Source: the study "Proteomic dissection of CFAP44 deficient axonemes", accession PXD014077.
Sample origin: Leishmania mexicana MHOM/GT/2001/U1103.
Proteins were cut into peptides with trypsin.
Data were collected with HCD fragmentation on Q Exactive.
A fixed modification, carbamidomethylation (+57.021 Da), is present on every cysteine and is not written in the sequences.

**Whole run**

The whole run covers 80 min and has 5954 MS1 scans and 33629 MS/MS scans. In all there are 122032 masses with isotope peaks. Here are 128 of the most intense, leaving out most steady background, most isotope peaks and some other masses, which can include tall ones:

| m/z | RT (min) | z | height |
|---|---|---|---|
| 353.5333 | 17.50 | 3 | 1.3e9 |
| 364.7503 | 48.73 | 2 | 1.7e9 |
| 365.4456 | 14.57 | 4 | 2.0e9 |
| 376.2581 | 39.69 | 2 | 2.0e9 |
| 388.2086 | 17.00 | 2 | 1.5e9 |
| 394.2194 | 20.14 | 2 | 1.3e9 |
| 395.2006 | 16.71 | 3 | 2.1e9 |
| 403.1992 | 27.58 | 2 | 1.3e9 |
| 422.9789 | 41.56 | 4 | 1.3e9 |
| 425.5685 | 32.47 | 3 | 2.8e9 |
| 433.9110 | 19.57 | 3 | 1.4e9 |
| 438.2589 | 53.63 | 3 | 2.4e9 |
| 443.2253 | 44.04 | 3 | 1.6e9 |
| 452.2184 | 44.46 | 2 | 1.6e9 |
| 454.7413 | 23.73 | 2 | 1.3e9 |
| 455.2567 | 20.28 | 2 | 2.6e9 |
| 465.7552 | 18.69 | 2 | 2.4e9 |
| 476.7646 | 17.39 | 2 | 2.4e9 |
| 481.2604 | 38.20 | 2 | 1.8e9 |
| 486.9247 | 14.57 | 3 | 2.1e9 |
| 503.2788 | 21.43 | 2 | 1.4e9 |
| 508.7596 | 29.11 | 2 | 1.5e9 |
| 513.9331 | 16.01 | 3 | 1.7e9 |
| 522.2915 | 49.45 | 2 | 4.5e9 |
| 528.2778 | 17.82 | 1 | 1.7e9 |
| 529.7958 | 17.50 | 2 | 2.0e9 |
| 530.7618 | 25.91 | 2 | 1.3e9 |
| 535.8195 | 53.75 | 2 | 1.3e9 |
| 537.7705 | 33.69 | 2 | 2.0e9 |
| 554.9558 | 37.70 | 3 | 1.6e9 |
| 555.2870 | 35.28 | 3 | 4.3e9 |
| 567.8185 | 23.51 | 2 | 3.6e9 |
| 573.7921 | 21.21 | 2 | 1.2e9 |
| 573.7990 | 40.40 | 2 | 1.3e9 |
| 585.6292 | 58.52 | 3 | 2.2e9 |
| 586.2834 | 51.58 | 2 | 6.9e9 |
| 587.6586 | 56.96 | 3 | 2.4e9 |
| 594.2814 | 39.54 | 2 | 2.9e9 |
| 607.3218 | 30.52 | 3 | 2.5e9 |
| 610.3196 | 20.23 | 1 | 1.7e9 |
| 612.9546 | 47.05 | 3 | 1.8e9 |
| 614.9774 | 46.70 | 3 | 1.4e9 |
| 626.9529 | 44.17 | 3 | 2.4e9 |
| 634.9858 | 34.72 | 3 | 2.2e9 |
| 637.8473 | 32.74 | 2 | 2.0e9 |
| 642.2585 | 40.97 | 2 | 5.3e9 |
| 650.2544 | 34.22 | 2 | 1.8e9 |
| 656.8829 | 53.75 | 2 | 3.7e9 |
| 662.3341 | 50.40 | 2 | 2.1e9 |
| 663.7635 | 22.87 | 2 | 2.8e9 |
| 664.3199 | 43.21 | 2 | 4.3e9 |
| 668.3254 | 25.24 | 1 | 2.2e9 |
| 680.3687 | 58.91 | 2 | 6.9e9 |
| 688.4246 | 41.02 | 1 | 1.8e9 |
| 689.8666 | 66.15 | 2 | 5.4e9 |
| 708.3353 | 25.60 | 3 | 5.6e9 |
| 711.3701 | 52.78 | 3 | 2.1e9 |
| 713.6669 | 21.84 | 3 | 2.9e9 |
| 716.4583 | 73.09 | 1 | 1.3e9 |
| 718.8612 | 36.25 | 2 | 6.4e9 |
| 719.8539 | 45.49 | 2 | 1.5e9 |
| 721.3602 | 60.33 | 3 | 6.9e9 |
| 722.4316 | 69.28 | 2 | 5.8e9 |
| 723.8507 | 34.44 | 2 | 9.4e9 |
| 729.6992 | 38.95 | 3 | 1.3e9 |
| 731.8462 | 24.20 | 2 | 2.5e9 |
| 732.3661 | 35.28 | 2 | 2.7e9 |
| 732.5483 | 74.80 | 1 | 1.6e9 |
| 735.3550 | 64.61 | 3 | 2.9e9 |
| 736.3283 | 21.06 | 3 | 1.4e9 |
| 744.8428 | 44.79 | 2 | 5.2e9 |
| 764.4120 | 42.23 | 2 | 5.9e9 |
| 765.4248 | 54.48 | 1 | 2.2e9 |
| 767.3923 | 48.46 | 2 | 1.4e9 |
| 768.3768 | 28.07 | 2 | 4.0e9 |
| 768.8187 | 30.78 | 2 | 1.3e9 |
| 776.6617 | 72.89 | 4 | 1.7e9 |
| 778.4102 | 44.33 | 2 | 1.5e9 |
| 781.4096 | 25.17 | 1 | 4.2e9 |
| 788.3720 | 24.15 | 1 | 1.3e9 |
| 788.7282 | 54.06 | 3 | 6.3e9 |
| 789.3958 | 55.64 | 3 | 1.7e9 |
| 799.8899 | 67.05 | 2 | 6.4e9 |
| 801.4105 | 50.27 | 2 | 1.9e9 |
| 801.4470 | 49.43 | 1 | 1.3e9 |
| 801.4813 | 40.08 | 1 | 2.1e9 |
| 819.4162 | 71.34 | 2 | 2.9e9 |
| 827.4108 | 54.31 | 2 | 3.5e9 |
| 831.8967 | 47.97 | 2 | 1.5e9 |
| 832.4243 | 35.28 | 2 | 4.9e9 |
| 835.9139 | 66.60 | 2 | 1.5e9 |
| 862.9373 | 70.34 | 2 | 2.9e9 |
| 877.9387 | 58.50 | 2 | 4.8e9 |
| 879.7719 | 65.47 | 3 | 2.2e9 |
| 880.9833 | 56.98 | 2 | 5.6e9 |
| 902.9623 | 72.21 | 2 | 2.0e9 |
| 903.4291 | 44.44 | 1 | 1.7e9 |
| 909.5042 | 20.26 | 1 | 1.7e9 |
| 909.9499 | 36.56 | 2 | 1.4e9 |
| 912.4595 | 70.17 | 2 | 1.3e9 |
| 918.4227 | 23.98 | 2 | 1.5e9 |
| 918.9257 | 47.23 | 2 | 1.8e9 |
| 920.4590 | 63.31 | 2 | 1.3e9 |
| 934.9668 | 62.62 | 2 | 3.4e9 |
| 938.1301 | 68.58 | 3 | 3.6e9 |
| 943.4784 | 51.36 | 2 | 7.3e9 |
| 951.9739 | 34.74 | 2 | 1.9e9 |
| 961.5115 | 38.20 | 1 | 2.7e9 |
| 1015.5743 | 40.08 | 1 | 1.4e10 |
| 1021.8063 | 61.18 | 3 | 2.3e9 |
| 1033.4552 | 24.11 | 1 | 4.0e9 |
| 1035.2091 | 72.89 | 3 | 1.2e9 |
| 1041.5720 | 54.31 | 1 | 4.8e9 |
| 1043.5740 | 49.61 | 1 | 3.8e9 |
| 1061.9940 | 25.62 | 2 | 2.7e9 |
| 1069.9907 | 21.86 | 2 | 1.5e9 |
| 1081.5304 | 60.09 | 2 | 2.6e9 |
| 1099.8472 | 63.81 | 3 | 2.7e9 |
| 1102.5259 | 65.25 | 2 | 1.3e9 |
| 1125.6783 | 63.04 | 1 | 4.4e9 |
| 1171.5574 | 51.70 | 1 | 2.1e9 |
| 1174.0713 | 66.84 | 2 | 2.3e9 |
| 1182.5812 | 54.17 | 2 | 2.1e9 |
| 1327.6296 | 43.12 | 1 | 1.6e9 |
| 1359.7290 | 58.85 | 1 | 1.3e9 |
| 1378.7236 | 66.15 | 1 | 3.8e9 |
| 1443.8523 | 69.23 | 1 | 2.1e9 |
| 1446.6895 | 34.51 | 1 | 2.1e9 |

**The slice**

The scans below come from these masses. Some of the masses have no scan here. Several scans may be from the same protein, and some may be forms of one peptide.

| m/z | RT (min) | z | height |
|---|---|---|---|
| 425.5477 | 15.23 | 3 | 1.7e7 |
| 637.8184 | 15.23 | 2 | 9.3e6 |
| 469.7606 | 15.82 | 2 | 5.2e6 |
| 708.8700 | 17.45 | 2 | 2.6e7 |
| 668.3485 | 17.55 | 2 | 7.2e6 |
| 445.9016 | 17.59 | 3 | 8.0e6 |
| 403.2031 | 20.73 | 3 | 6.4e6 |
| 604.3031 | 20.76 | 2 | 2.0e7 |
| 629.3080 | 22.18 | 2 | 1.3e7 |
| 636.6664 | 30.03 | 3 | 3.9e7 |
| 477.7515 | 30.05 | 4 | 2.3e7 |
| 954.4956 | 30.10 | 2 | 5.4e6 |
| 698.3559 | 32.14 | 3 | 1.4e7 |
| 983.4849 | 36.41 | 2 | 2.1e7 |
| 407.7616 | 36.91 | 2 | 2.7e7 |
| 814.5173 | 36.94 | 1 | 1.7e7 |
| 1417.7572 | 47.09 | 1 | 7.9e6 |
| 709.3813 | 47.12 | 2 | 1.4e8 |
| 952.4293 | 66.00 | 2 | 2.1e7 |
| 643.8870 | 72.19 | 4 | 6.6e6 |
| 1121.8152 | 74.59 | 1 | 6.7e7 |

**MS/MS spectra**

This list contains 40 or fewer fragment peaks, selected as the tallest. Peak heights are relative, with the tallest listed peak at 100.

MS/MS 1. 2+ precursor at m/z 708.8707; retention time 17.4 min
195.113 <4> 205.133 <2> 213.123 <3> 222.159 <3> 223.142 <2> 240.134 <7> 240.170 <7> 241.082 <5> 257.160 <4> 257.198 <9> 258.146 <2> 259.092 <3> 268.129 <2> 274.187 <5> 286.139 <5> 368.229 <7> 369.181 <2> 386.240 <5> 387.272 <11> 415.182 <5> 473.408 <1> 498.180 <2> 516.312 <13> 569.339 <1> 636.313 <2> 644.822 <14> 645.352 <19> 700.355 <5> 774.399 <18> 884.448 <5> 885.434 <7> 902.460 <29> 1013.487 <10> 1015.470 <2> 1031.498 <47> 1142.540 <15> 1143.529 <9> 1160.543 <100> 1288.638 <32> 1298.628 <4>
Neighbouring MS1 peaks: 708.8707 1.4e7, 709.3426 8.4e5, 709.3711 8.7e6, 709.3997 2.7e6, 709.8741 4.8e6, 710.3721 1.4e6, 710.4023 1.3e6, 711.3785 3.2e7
Potential peptides: {"KKEEQEEELVR": "99%"}
Protein: Dynein heavy chain, cytoplasmic (LMXM_25_0980, E9AXH6)
Fragment annotation:
240.134	internal KE-18
240.170	b2-17
241.082	internal EE-18
257.160	y2-17
257.198	b2
258.146	internal KE
259.092	internal EE
274.187	y2
368.229	b3-18
386.240	b3
387.272	y3
516.312	y4
636.313	y10-17^2
644.822	y10^2
645.352	y5
700.355	precursor-17^2
774.399	y6
884.448	y7-18
885.434	y7-17
902.460	y7
1013.487	y8-18
1031.498	y8
1142.540	y9-18
1160.543	y9
1288.638	y10

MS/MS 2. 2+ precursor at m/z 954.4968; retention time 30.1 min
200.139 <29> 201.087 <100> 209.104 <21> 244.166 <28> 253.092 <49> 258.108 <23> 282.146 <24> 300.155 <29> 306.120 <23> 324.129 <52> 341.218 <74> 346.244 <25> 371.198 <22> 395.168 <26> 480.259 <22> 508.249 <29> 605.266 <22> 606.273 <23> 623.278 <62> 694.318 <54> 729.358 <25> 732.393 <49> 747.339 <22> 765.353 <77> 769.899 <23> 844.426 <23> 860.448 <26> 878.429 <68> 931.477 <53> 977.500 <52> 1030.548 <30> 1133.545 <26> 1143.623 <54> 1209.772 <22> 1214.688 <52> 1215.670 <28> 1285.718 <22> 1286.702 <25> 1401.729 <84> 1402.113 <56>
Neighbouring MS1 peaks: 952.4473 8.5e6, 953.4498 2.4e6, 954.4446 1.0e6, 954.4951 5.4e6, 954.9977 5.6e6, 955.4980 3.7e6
Potential peptides: {"EAVAHDAAIVAQGEAEAKK": "99%"}
Protein: Dynein heavy chain, cytoplasmic (LMXM_25_0980, E9AXH6)
Fragment annotation:
200.139	internal AK
201.087	b2
209.104	internal AH
253.092	internal HD
258.108	internal DAA
282.146	b3-18
300.155	b3
324.129	internal AHD
346.244	y3
371.198	b4
395.168	internal AHDA
480.259	b10-18^2
508.249	b5
605.266	b6-18
623.278	b6
694.318	b7
732.393	y7
747.339	b8-18
765.353	b8
860.448	y8
878.429	b9
931.477	y9
977.500	b10
1030.548	y10
1143.623	y11
1214.688	y12
1285.718	y13

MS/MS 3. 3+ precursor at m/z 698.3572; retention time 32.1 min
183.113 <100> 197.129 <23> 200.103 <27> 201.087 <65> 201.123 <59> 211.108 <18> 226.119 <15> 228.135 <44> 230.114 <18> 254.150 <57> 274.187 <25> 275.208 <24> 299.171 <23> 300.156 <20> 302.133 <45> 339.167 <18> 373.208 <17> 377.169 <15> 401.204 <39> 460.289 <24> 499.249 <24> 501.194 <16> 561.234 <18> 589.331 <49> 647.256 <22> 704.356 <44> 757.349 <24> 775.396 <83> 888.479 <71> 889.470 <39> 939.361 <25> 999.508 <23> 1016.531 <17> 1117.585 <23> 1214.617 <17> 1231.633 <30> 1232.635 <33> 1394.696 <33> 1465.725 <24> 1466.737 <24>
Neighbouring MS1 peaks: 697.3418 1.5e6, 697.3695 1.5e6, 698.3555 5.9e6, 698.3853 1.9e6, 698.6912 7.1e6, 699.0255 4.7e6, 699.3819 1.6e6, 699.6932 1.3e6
Potential peptides: {"VTAEVQAYNTQLADENAKK": "99%"}
Protein: Dynein heavy chain, cytoplasmic (LMXM_25_0980, E9AXH6)
Fragment annotation:
183.113	b2-18
200.103	internal QA
201.087	internal AE
201.123	b2
228.135	internal VQ
230.114	internal TQ
254.150	b3-18
275.208	y2
299.171	internal VQA
300.156	internal AEV
302.133	internal TAE
373.208	a4
401.204	b4
460.289	y4
589.331	y5
704.356	y6
775.396	y7
888.479	y8
999.508	y9-17
1016.531	y9
1117.585	y10
1231.633	y11
1232.635	y11 isotope
1394.696	y12
1465.725	y13
1466.737	y13 isotope

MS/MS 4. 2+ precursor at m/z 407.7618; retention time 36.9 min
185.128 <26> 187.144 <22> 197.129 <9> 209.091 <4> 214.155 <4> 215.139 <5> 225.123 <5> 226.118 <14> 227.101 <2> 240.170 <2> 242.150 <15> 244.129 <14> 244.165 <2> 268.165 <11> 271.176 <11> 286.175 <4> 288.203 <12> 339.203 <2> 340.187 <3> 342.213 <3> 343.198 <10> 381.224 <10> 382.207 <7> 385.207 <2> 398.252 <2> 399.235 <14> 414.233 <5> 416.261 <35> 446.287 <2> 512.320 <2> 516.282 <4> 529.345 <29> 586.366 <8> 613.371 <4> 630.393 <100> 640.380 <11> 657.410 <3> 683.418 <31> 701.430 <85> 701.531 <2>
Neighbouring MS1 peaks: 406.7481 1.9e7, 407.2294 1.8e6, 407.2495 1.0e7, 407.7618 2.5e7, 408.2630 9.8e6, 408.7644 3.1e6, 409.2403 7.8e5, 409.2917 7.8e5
Potential peptides: {"IATIQLR": "99%"}
Protein: Dynein heavy chain, cytoplasmic (LMXM_25_0980, E9AXH6)
Fragment annotation:
185.128	b2
187.144	internal TI-28
197.129	internal TI-18
214.155	internal IQ-28
215.139	internal TI
242.150	internal IQ
268.165	b3-18
271.176	y2-17
286.175	b3
288.203	y2
342.213	y6-18^2
343.198	internal TIQ
398.252	y3-18
399.235	y3-17
414.233	internal ATIQ
416.261	y3
512.320	y4-17
529.345	y4
613.371	y5-17
630.393	y5
683.418	y6-18
701.430	y6

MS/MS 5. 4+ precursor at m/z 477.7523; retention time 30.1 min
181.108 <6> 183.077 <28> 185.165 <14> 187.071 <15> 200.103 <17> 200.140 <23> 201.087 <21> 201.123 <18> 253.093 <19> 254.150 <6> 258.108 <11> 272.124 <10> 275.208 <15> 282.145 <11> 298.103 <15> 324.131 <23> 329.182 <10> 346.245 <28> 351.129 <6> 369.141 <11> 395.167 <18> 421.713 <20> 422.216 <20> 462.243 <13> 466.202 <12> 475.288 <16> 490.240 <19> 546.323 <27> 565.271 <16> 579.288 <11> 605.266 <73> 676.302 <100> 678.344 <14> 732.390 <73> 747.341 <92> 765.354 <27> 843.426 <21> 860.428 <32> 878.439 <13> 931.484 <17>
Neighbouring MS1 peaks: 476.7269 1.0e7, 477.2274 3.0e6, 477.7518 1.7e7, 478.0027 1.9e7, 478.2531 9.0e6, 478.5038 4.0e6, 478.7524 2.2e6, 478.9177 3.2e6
Same neutral mass as scan 2, at another charge and at about the same time. Recurring here: that scan's b2, b8, b9, y3, y7 and y9.
Potential peptides: {"EAVAHDAAIVAQGEAEAKK": "99%"}
Protein: Dynein heavy chain, cytoplasmic (LMXM_25_0980, E9AXH6)
Fragment annotation:
183.077	b2-18
187.071	internal DA
200.103	internal AQ
200.140	internal AK
201.087	b2
253.093	internal HD
258.108	internal DAA
272.124	internal AEA
275.208	y2
282.145	b3-18
324.131	internal AHD
329.182	y6-18^2
346.245	y3
395.167	internal AHDA
422.216	y8-17^2
475.288	y4
490.240	b5-18
546.323	y5
605.266	b6-18
676.302	b7-18
732.390	y7
747.341	b8-18
765.354	b8
843.426	y8-17
860.428	b9-18
878.439	b9
931.484	y9

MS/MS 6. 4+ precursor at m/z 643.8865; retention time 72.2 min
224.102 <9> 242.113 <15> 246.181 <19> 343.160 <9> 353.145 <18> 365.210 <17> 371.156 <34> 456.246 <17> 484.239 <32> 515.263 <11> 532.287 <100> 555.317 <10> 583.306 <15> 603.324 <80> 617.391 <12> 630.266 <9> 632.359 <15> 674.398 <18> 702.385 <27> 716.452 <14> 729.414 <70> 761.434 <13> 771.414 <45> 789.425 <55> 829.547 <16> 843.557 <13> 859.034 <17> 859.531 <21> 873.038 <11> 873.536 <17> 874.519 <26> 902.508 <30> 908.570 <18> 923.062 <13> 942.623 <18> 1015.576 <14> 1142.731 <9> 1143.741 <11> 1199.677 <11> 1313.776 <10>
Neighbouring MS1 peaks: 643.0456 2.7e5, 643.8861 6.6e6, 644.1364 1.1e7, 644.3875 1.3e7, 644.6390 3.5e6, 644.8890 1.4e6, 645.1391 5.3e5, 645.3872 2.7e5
Potential peptides: {"RIFDAVSILLHRPLLVPGSELVK": "90%"}
Protein: Dynein heavy chain, cytoplasmic (LMXM_25_0980, E9AXH6)
Fragment annotation:
224.102	internal PGS-18
242.113	internal PGS
246.181	y2
365.210	y7^2
371.156	internal PGSE
484.239	internal PGSEL
515.263	b4-17
532.287	b4
583.306	internal PGSELV
603.324	b5
632.359	y6
729.414	y7
761.434	a7
771.414	b7-18
789.425	b7
873.038	b15^2
873.536	b15^2 isotope
874.519	a8
902.508	b8

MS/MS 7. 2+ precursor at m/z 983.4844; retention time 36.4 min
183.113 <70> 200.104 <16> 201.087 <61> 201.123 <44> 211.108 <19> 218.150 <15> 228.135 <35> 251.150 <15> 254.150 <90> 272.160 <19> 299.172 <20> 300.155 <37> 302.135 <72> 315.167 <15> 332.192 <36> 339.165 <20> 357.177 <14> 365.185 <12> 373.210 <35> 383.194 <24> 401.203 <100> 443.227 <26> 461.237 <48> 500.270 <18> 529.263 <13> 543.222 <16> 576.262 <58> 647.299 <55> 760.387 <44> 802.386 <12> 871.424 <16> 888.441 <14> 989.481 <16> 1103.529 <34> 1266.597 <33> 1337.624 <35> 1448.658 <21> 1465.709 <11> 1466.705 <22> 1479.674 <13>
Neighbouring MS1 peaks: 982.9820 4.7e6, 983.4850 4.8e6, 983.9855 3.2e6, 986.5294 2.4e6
Potential peptides: {"VTAEVQAYNTQLADENAK at M+1": "99%"}
Protein: Dynein heavy chain, cytoplasmic (LMXM_25_0980, E9AXH6)
Fragment annotation:
183.113	b2-18
200.104	internal QA
201.087	internal AE
201.123	b2
218.150	y2
228.135	internal VQ
254.150	b3-18
272.160	b3
299.172	internal VQA
300.155	internal AEV
302.135	internal TAE
315.167	y3-17
332.192	y3
339.165	internal EVQ-18
357.177	internal EVQ
373.210	a4
383.194	b4-18
401.203	b4
443.227	y4-18
461.237	y4
500.270	b5
576.262	y5
647.299	y6
760.387	y7
871.424	y8-17
888.441	y8
989.481	y9
1103.529	y10
1266.597	y11
1337.624	y12
1448.658	y13-17

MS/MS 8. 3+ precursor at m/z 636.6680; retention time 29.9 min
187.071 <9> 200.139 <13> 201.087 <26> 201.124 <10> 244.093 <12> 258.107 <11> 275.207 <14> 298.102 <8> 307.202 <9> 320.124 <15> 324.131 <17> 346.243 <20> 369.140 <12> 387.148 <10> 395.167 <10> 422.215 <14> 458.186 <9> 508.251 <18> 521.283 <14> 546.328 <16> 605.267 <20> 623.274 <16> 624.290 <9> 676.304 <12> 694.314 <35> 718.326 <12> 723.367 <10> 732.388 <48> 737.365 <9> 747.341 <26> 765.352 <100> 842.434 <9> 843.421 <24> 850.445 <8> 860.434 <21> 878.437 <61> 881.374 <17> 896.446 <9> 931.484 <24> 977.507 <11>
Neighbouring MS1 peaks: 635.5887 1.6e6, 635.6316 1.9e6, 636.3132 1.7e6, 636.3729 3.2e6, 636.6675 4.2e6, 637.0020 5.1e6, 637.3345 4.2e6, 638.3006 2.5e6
The same neutral mass as scan 5, at another charge and at about the same time. Shared peaks include scan 5's b2, b8, b9, y2, y3, y5, y7 and y9.
Potential peptides: {"EAVAHDAAIVAQGEAEAKK": "99%"}
Protein: Dynein heavy chain, cytoplasmic (LMXM_25_0980, E9AXH6)
Fragment annotation:
187.071	internal DA
200.139	internal AK
201.087	b2
258.107	internal DAA
275.207	y2
324.131	internal AHD
346.243	y3
387.148	internal GEAE
395.167	internal AHDA
422.215	y8-17^2
508.251	b5
546.328	y5
605.267	b6-18
623.274	b6
676.304	b7-18
694.314	b7
732.388	y7
747.341	b8-18
765.352	b8
842.434	y8-18
843.421	y8-17
850.445	a9
878.437	b9
931.484	y9
977.507	b10

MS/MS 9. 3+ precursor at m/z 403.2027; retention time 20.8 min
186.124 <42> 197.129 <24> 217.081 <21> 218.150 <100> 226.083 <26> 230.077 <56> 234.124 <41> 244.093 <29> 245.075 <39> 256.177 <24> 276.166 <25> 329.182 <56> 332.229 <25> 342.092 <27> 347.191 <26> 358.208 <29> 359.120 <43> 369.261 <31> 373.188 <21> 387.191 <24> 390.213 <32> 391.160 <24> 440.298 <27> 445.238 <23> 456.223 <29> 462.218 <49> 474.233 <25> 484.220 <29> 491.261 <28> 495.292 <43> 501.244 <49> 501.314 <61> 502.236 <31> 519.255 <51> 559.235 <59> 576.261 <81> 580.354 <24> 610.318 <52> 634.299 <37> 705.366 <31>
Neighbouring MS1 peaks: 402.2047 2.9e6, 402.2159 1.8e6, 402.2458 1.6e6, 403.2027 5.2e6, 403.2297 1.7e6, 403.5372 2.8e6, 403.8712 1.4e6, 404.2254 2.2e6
Potential peptides: {"KFNELNDEAK": "99%"}
Protein: Dynein heavy chain, cytoplasmic (LMXM_25_0980, E9AXH6)
Fragment annotation:
218.150	y2
329.182	y3-18
347.191	y3
359.120	internal NDE
373.188	b3-17
390.213	b3
391.160	internal FNE
462.218	y4
491.261	a4
501.244	b4-18
519.255	b4
559.235	y5-17
576.261	y5

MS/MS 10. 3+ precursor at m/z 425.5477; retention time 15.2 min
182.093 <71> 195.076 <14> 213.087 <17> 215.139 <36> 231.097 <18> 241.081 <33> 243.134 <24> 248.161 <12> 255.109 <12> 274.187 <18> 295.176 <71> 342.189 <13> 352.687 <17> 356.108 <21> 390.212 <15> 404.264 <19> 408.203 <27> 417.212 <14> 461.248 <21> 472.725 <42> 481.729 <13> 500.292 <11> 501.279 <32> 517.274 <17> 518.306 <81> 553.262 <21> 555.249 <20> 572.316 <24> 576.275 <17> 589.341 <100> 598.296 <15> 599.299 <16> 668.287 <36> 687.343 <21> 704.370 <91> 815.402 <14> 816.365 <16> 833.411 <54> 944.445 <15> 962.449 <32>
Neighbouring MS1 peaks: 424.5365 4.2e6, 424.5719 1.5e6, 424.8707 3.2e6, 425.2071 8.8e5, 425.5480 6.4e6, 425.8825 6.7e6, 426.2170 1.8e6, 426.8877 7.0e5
Potential peptides: {"QALEEDANRTK": "99%"}
Protein: Dynein heavy chain, cytoplasmic (LMXM_25_0980, E9AXH6)
Fragment annotation:
182.093	b2-18
215.139	internal LE-28
243.134	internal LE
248.161	y2
295.176	y5^2
342.189	internal ANR
352.687	y6^2
404.264	y3
408.203	y7-18^2
417.212	y7^2
472.725	y8-18^2
481.729	y8^2
500.292	y4-18
501.279	y4-17
518.306	y4
553.262	b5-18
572.316	y5-17
589.341	y5
668.287	b6-18
687.343	y6-17
704.370	y6
815.402	y7-18
833.411	y7
944.445	y8-18
962.449	y8

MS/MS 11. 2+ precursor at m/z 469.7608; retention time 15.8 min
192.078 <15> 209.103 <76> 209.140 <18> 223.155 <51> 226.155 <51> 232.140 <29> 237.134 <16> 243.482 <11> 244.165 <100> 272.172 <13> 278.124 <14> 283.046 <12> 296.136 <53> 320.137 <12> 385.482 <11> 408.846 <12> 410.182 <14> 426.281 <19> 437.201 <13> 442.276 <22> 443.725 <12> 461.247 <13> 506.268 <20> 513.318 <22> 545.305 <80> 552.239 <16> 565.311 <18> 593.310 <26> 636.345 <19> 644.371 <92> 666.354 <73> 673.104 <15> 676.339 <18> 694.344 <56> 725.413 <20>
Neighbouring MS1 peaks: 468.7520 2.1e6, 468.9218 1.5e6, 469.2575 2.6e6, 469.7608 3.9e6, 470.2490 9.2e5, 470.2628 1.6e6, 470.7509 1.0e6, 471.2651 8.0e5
Potential peptides: {"RSVYSTPK at M+1": "50%"}
Protein: Dynein heavy chain, cytoplasmic (LMXM_25_0980, E9AXH6), if the peptide is right
Fragment annotation:
226.155	y2-18
244.165	y2
437.201	internal SVYS
506.268	b4
565.311	a5
593.310	b5
666.354	a6
676.339	b6-18
694.344	b6

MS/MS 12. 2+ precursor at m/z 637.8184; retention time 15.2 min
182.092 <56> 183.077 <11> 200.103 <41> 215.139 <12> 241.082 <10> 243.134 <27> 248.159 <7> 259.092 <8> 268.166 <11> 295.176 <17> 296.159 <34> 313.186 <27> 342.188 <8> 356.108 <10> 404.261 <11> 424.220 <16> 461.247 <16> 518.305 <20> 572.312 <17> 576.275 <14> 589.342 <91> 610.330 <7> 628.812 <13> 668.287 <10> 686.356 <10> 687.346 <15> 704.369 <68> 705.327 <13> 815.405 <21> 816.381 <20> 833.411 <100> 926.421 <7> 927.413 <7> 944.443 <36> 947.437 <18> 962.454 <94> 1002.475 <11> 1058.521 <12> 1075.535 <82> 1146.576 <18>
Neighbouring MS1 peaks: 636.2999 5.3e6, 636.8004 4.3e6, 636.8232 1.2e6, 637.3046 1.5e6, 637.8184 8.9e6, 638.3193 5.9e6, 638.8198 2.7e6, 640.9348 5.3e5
Same neutral mass as scan 10, in a different charge state and at about the same time. Recurring here: scan 10's y2, y3, y4, y5, y5^2, y6, y7 and y8.
Potential peptides: {"QALEEDANRTK": "99%"}
Protein: Dynein heavy chain, cytoplasmic (LMXM_25_0980, E9AXH6)
Fragment annotation:
182.092	b2-18
183.077	b2-17
200.103	b2
215.139	internal LE-28
241.082	internal EE-18
243.134	internal LE
248.159	y2
259.092	internal EE
295.176	y5^2
296.159	b3-17
313.186	b3
342.188	internal ANR
404.261	y3
424.220	b4-18
518.305	y4
572.312	y5-17
589.342	y5
628.812	precursor-18^2
668.287	b6-18
686.356	y6-18
687.346	y6-17
704.369	y6
815.405	y7-18
816.381	y7-17
833.411	y7
944.443	y8-18
962.454	y8
1075.535	y9
1146.576	y10

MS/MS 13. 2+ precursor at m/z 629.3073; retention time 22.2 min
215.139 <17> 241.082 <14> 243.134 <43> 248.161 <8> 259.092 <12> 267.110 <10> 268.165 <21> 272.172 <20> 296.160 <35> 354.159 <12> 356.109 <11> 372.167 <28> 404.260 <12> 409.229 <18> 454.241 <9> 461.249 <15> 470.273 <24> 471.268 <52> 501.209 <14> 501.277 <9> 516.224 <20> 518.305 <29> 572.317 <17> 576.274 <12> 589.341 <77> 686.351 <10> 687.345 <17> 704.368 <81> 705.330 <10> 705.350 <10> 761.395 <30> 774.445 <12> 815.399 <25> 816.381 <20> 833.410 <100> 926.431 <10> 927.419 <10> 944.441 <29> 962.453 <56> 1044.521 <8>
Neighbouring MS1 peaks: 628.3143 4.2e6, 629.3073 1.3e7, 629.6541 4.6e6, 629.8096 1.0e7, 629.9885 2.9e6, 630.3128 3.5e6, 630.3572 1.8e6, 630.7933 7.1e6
Compared with scan 10, this peptide measures about 17.02 Da lighter. Shared peaks include scan 10's y2, y3, y4, y5, y6, y7 and y8.
Potential peptides: {"(pyro)-QALEEDANRTK": "99%"}
Protein: Dynein heavy chain, cytoplasmic (LMXM_25_0980, E9AXH6)
Fragment annotation:
215.139	internal LE-28
241.082	internal EE-18
243.134	internal LE
248.161	y2
259.092	internal EE
268.165	a3
296.160	b3
404.260	y3
501.277	y4-17
518.305	y4
572.317	y5-17
589.341	y5
686.351	y6-18
687.345	y6-17
704.368	y6
815.399	y7-18
816.381	y7-17
833.410	y7
944.441	y8-18
962.453	y8

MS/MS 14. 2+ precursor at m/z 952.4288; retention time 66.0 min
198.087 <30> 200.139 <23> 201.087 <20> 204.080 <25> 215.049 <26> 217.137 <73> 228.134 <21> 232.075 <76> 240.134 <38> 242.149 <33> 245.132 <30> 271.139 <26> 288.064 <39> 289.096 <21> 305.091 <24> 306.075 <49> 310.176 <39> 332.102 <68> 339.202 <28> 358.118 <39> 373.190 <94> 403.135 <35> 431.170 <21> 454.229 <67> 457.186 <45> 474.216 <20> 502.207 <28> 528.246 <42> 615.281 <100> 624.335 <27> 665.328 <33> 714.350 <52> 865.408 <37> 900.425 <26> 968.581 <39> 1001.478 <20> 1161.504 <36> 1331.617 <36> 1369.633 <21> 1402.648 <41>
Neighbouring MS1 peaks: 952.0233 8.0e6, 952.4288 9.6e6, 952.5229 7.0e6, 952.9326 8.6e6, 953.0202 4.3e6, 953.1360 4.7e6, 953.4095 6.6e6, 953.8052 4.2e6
Potential peptides: {"ACGNVAGLCTWVSSMYK": "99%"}
Protein: Dynein heavy chain, cytoplasmic (LMXM_25_0980, E9AXH6)
Fragment annotation:
204.080	a2
228.134	internal VAG
232.075	b2
242.149	internal AGL
271.139	internal GNV
289.096	b3
310.176	y2
332.102	internal CGN
403.135	b4
431.170	internal CGNV
474.216	a5
502.207	b5
528.246	y4
615.281	y5
714.350	y6
900.425	y7
1001.478	y8
1161.504	y9
1331.617	y11
1402.648	y12

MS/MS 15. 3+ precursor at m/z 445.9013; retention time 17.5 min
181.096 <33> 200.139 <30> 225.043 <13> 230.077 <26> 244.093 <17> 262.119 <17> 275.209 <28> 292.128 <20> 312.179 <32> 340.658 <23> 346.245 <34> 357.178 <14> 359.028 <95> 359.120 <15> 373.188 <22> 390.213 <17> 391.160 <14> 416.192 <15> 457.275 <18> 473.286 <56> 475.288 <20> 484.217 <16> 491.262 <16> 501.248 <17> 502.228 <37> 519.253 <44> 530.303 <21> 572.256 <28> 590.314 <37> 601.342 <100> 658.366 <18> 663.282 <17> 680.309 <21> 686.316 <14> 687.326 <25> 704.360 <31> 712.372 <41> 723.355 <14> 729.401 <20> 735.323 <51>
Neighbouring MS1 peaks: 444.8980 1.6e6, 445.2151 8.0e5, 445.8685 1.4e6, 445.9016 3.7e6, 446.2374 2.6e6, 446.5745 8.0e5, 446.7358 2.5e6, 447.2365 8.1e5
Compared with scan 9, this peptide measures about 128.10 Da heavier. Recurring here: that scan's b3 and b4. Shifted by that mass: that scan's y2 to 346.245 (y3 here), y3 to 475.288 (y4 here), y4 to 590.314 (y5 here), y5 to 704.360 (y6 here).
Potential peptides: {"KFNELNDEAKK": "99%"}
Protein: Dynein heavy chain, cytoplasmic (LMXM_25_0980, E9AXH6)
Fragment annotation:
275.209	y2
346.245	y3
357.178	internal NEL
359.120	internal NDE
373.188	b3-17
390.213	b3
391.160	internal FNE
457.275	y4-18
475.288	y4
491.262	a4
501.248	b4-18
502.228	b4-17
519.253	b4
590.314	y5
687.326	y6-17
704.360	y6

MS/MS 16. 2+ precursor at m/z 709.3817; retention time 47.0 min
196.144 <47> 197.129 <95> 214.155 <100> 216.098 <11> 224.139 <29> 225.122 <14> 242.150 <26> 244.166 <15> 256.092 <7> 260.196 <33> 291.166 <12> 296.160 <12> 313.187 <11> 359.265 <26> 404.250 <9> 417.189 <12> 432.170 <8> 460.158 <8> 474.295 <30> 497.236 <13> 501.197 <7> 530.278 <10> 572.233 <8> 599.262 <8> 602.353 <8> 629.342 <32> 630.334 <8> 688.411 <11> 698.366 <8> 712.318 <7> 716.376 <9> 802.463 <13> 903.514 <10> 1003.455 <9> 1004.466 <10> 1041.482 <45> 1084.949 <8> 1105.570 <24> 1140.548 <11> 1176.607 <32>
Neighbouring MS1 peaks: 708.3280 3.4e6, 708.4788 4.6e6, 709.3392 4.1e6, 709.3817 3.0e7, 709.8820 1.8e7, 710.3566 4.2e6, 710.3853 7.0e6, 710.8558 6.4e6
Potential peptides: {"QLASDTNTLDVLK": "99%"}
Protein: Dynein heavy chain, cytoplasmic (LMXM_25_0980, E9AXH6)
Fragment annotation:
214.155	a2
216.098	internal TN
224.139	b2-18
225.122	b2-17
242.150	b2
260.196	y2
296.160	b3-17
313.187	b3
359.265	y3
432.170	internal DTNT
474.295	y4
497.236	b5-18
599.262	b6-17
712.318	b7-18
802.463	y7
903.514	y8
1041.482	b10-18
1105.570	y10
1140.548	b11-18
1176.607	y11

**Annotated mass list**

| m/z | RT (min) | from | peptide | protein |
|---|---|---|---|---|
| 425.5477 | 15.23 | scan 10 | QALEEDANRTK | Dynein heavy chain, cytoplasmic (E9AXH6) |
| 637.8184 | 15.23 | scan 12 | QALEEDANRTK | Dynein heavy chain, cytoplasmic (E9AXH6) |
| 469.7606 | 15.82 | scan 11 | RSVYSTPK at M+1 (only a guess) | Dynein heavy chain, cytoplasmic (E9AXH6), if the peptide is right |
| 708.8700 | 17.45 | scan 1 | KKEEQEEELVR | Dynein heavy chain, cytoplasmic (E9AXH6) |
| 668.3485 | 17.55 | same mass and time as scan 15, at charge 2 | KFNELNDEAKK | Dynein heavy chain, cytoplasmic (E9AXH6) |
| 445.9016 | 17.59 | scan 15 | KFNELNDEAKK | Dynein heavy chain, cytoplasmic (E9AXH6) |
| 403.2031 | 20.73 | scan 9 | KFNELNDEAK | Dynein heavy chain, cytoplasmic (E9AXH6) |
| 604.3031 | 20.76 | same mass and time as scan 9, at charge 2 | KFNELNDEAK | Dynein heavy chain, cytoplasmic (E9AXH6) |
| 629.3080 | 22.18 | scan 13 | (pyro)-QALEEDANRTK | Dynein heavy chain, cytoplasmic (E9AXH6) |
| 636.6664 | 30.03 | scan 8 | EAVAHDAAIVAQGEAEAKK | Dynein heavy chain, cytoplasmic (E9AXH6) |
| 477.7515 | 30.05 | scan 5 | EAVAHDAAIVAQGEAEAKK | Dynein heavy chain, cytoplasmic (E9AXH6) |
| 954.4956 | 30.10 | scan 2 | EAVAHDAAIVAQGEAEAKK | Dynein heavy chain, cytoplasmic (E9AXH6) |
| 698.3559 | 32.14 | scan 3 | VTAEVQAYNTQLADENAKK | Dynein heavy chain, cytoplasmic (E9AXH6) |
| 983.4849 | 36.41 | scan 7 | VTAEVQAYNTQLADENAK at M+1 | Dynein heavy chain, cytoplasmic (E9AXH6) |
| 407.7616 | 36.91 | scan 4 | IATIQLR | Dynein heavy chain, cytoplasmic (E9AXH6) |
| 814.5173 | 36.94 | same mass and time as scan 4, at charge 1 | IATIQLR | Dynein heavy chain, cytoplasmic (E9AXH6) |
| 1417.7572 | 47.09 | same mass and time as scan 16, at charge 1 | QLASDTNTLDVLK | Dynein heavy chain, cytoplasmic (E9AXH6) |
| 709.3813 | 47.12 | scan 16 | QLASDTNTLDVLK | Dynein heavy chain, cytoplasmic (E9AXH6) |
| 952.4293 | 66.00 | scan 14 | ACGNVAGLCTWVSSMYK | Dynein heavy chain, cytoplasmic (E9AXH6) |
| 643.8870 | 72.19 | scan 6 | RIFDAVSILLHRPLLVPGSELVK | Dynein heavy chain, cytoplasmic (E9AXH6) |
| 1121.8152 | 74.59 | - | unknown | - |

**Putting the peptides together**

- Scans 1, 2, 3, 4, 5, 6, 7, 8, 9, 10, 12, 13, 14, 15 and 16: 11 peptides of Dynein heavy chain, cytoplasmic (LMXM_25_0980, E9AXH6). These scans cover residues 3218-3228, 3290-3308, 3347-3369, 3384-3396, 3431-3447, 3464-3470 and 3475-3515 of its 4702 residues. Scan 11 may belong here too.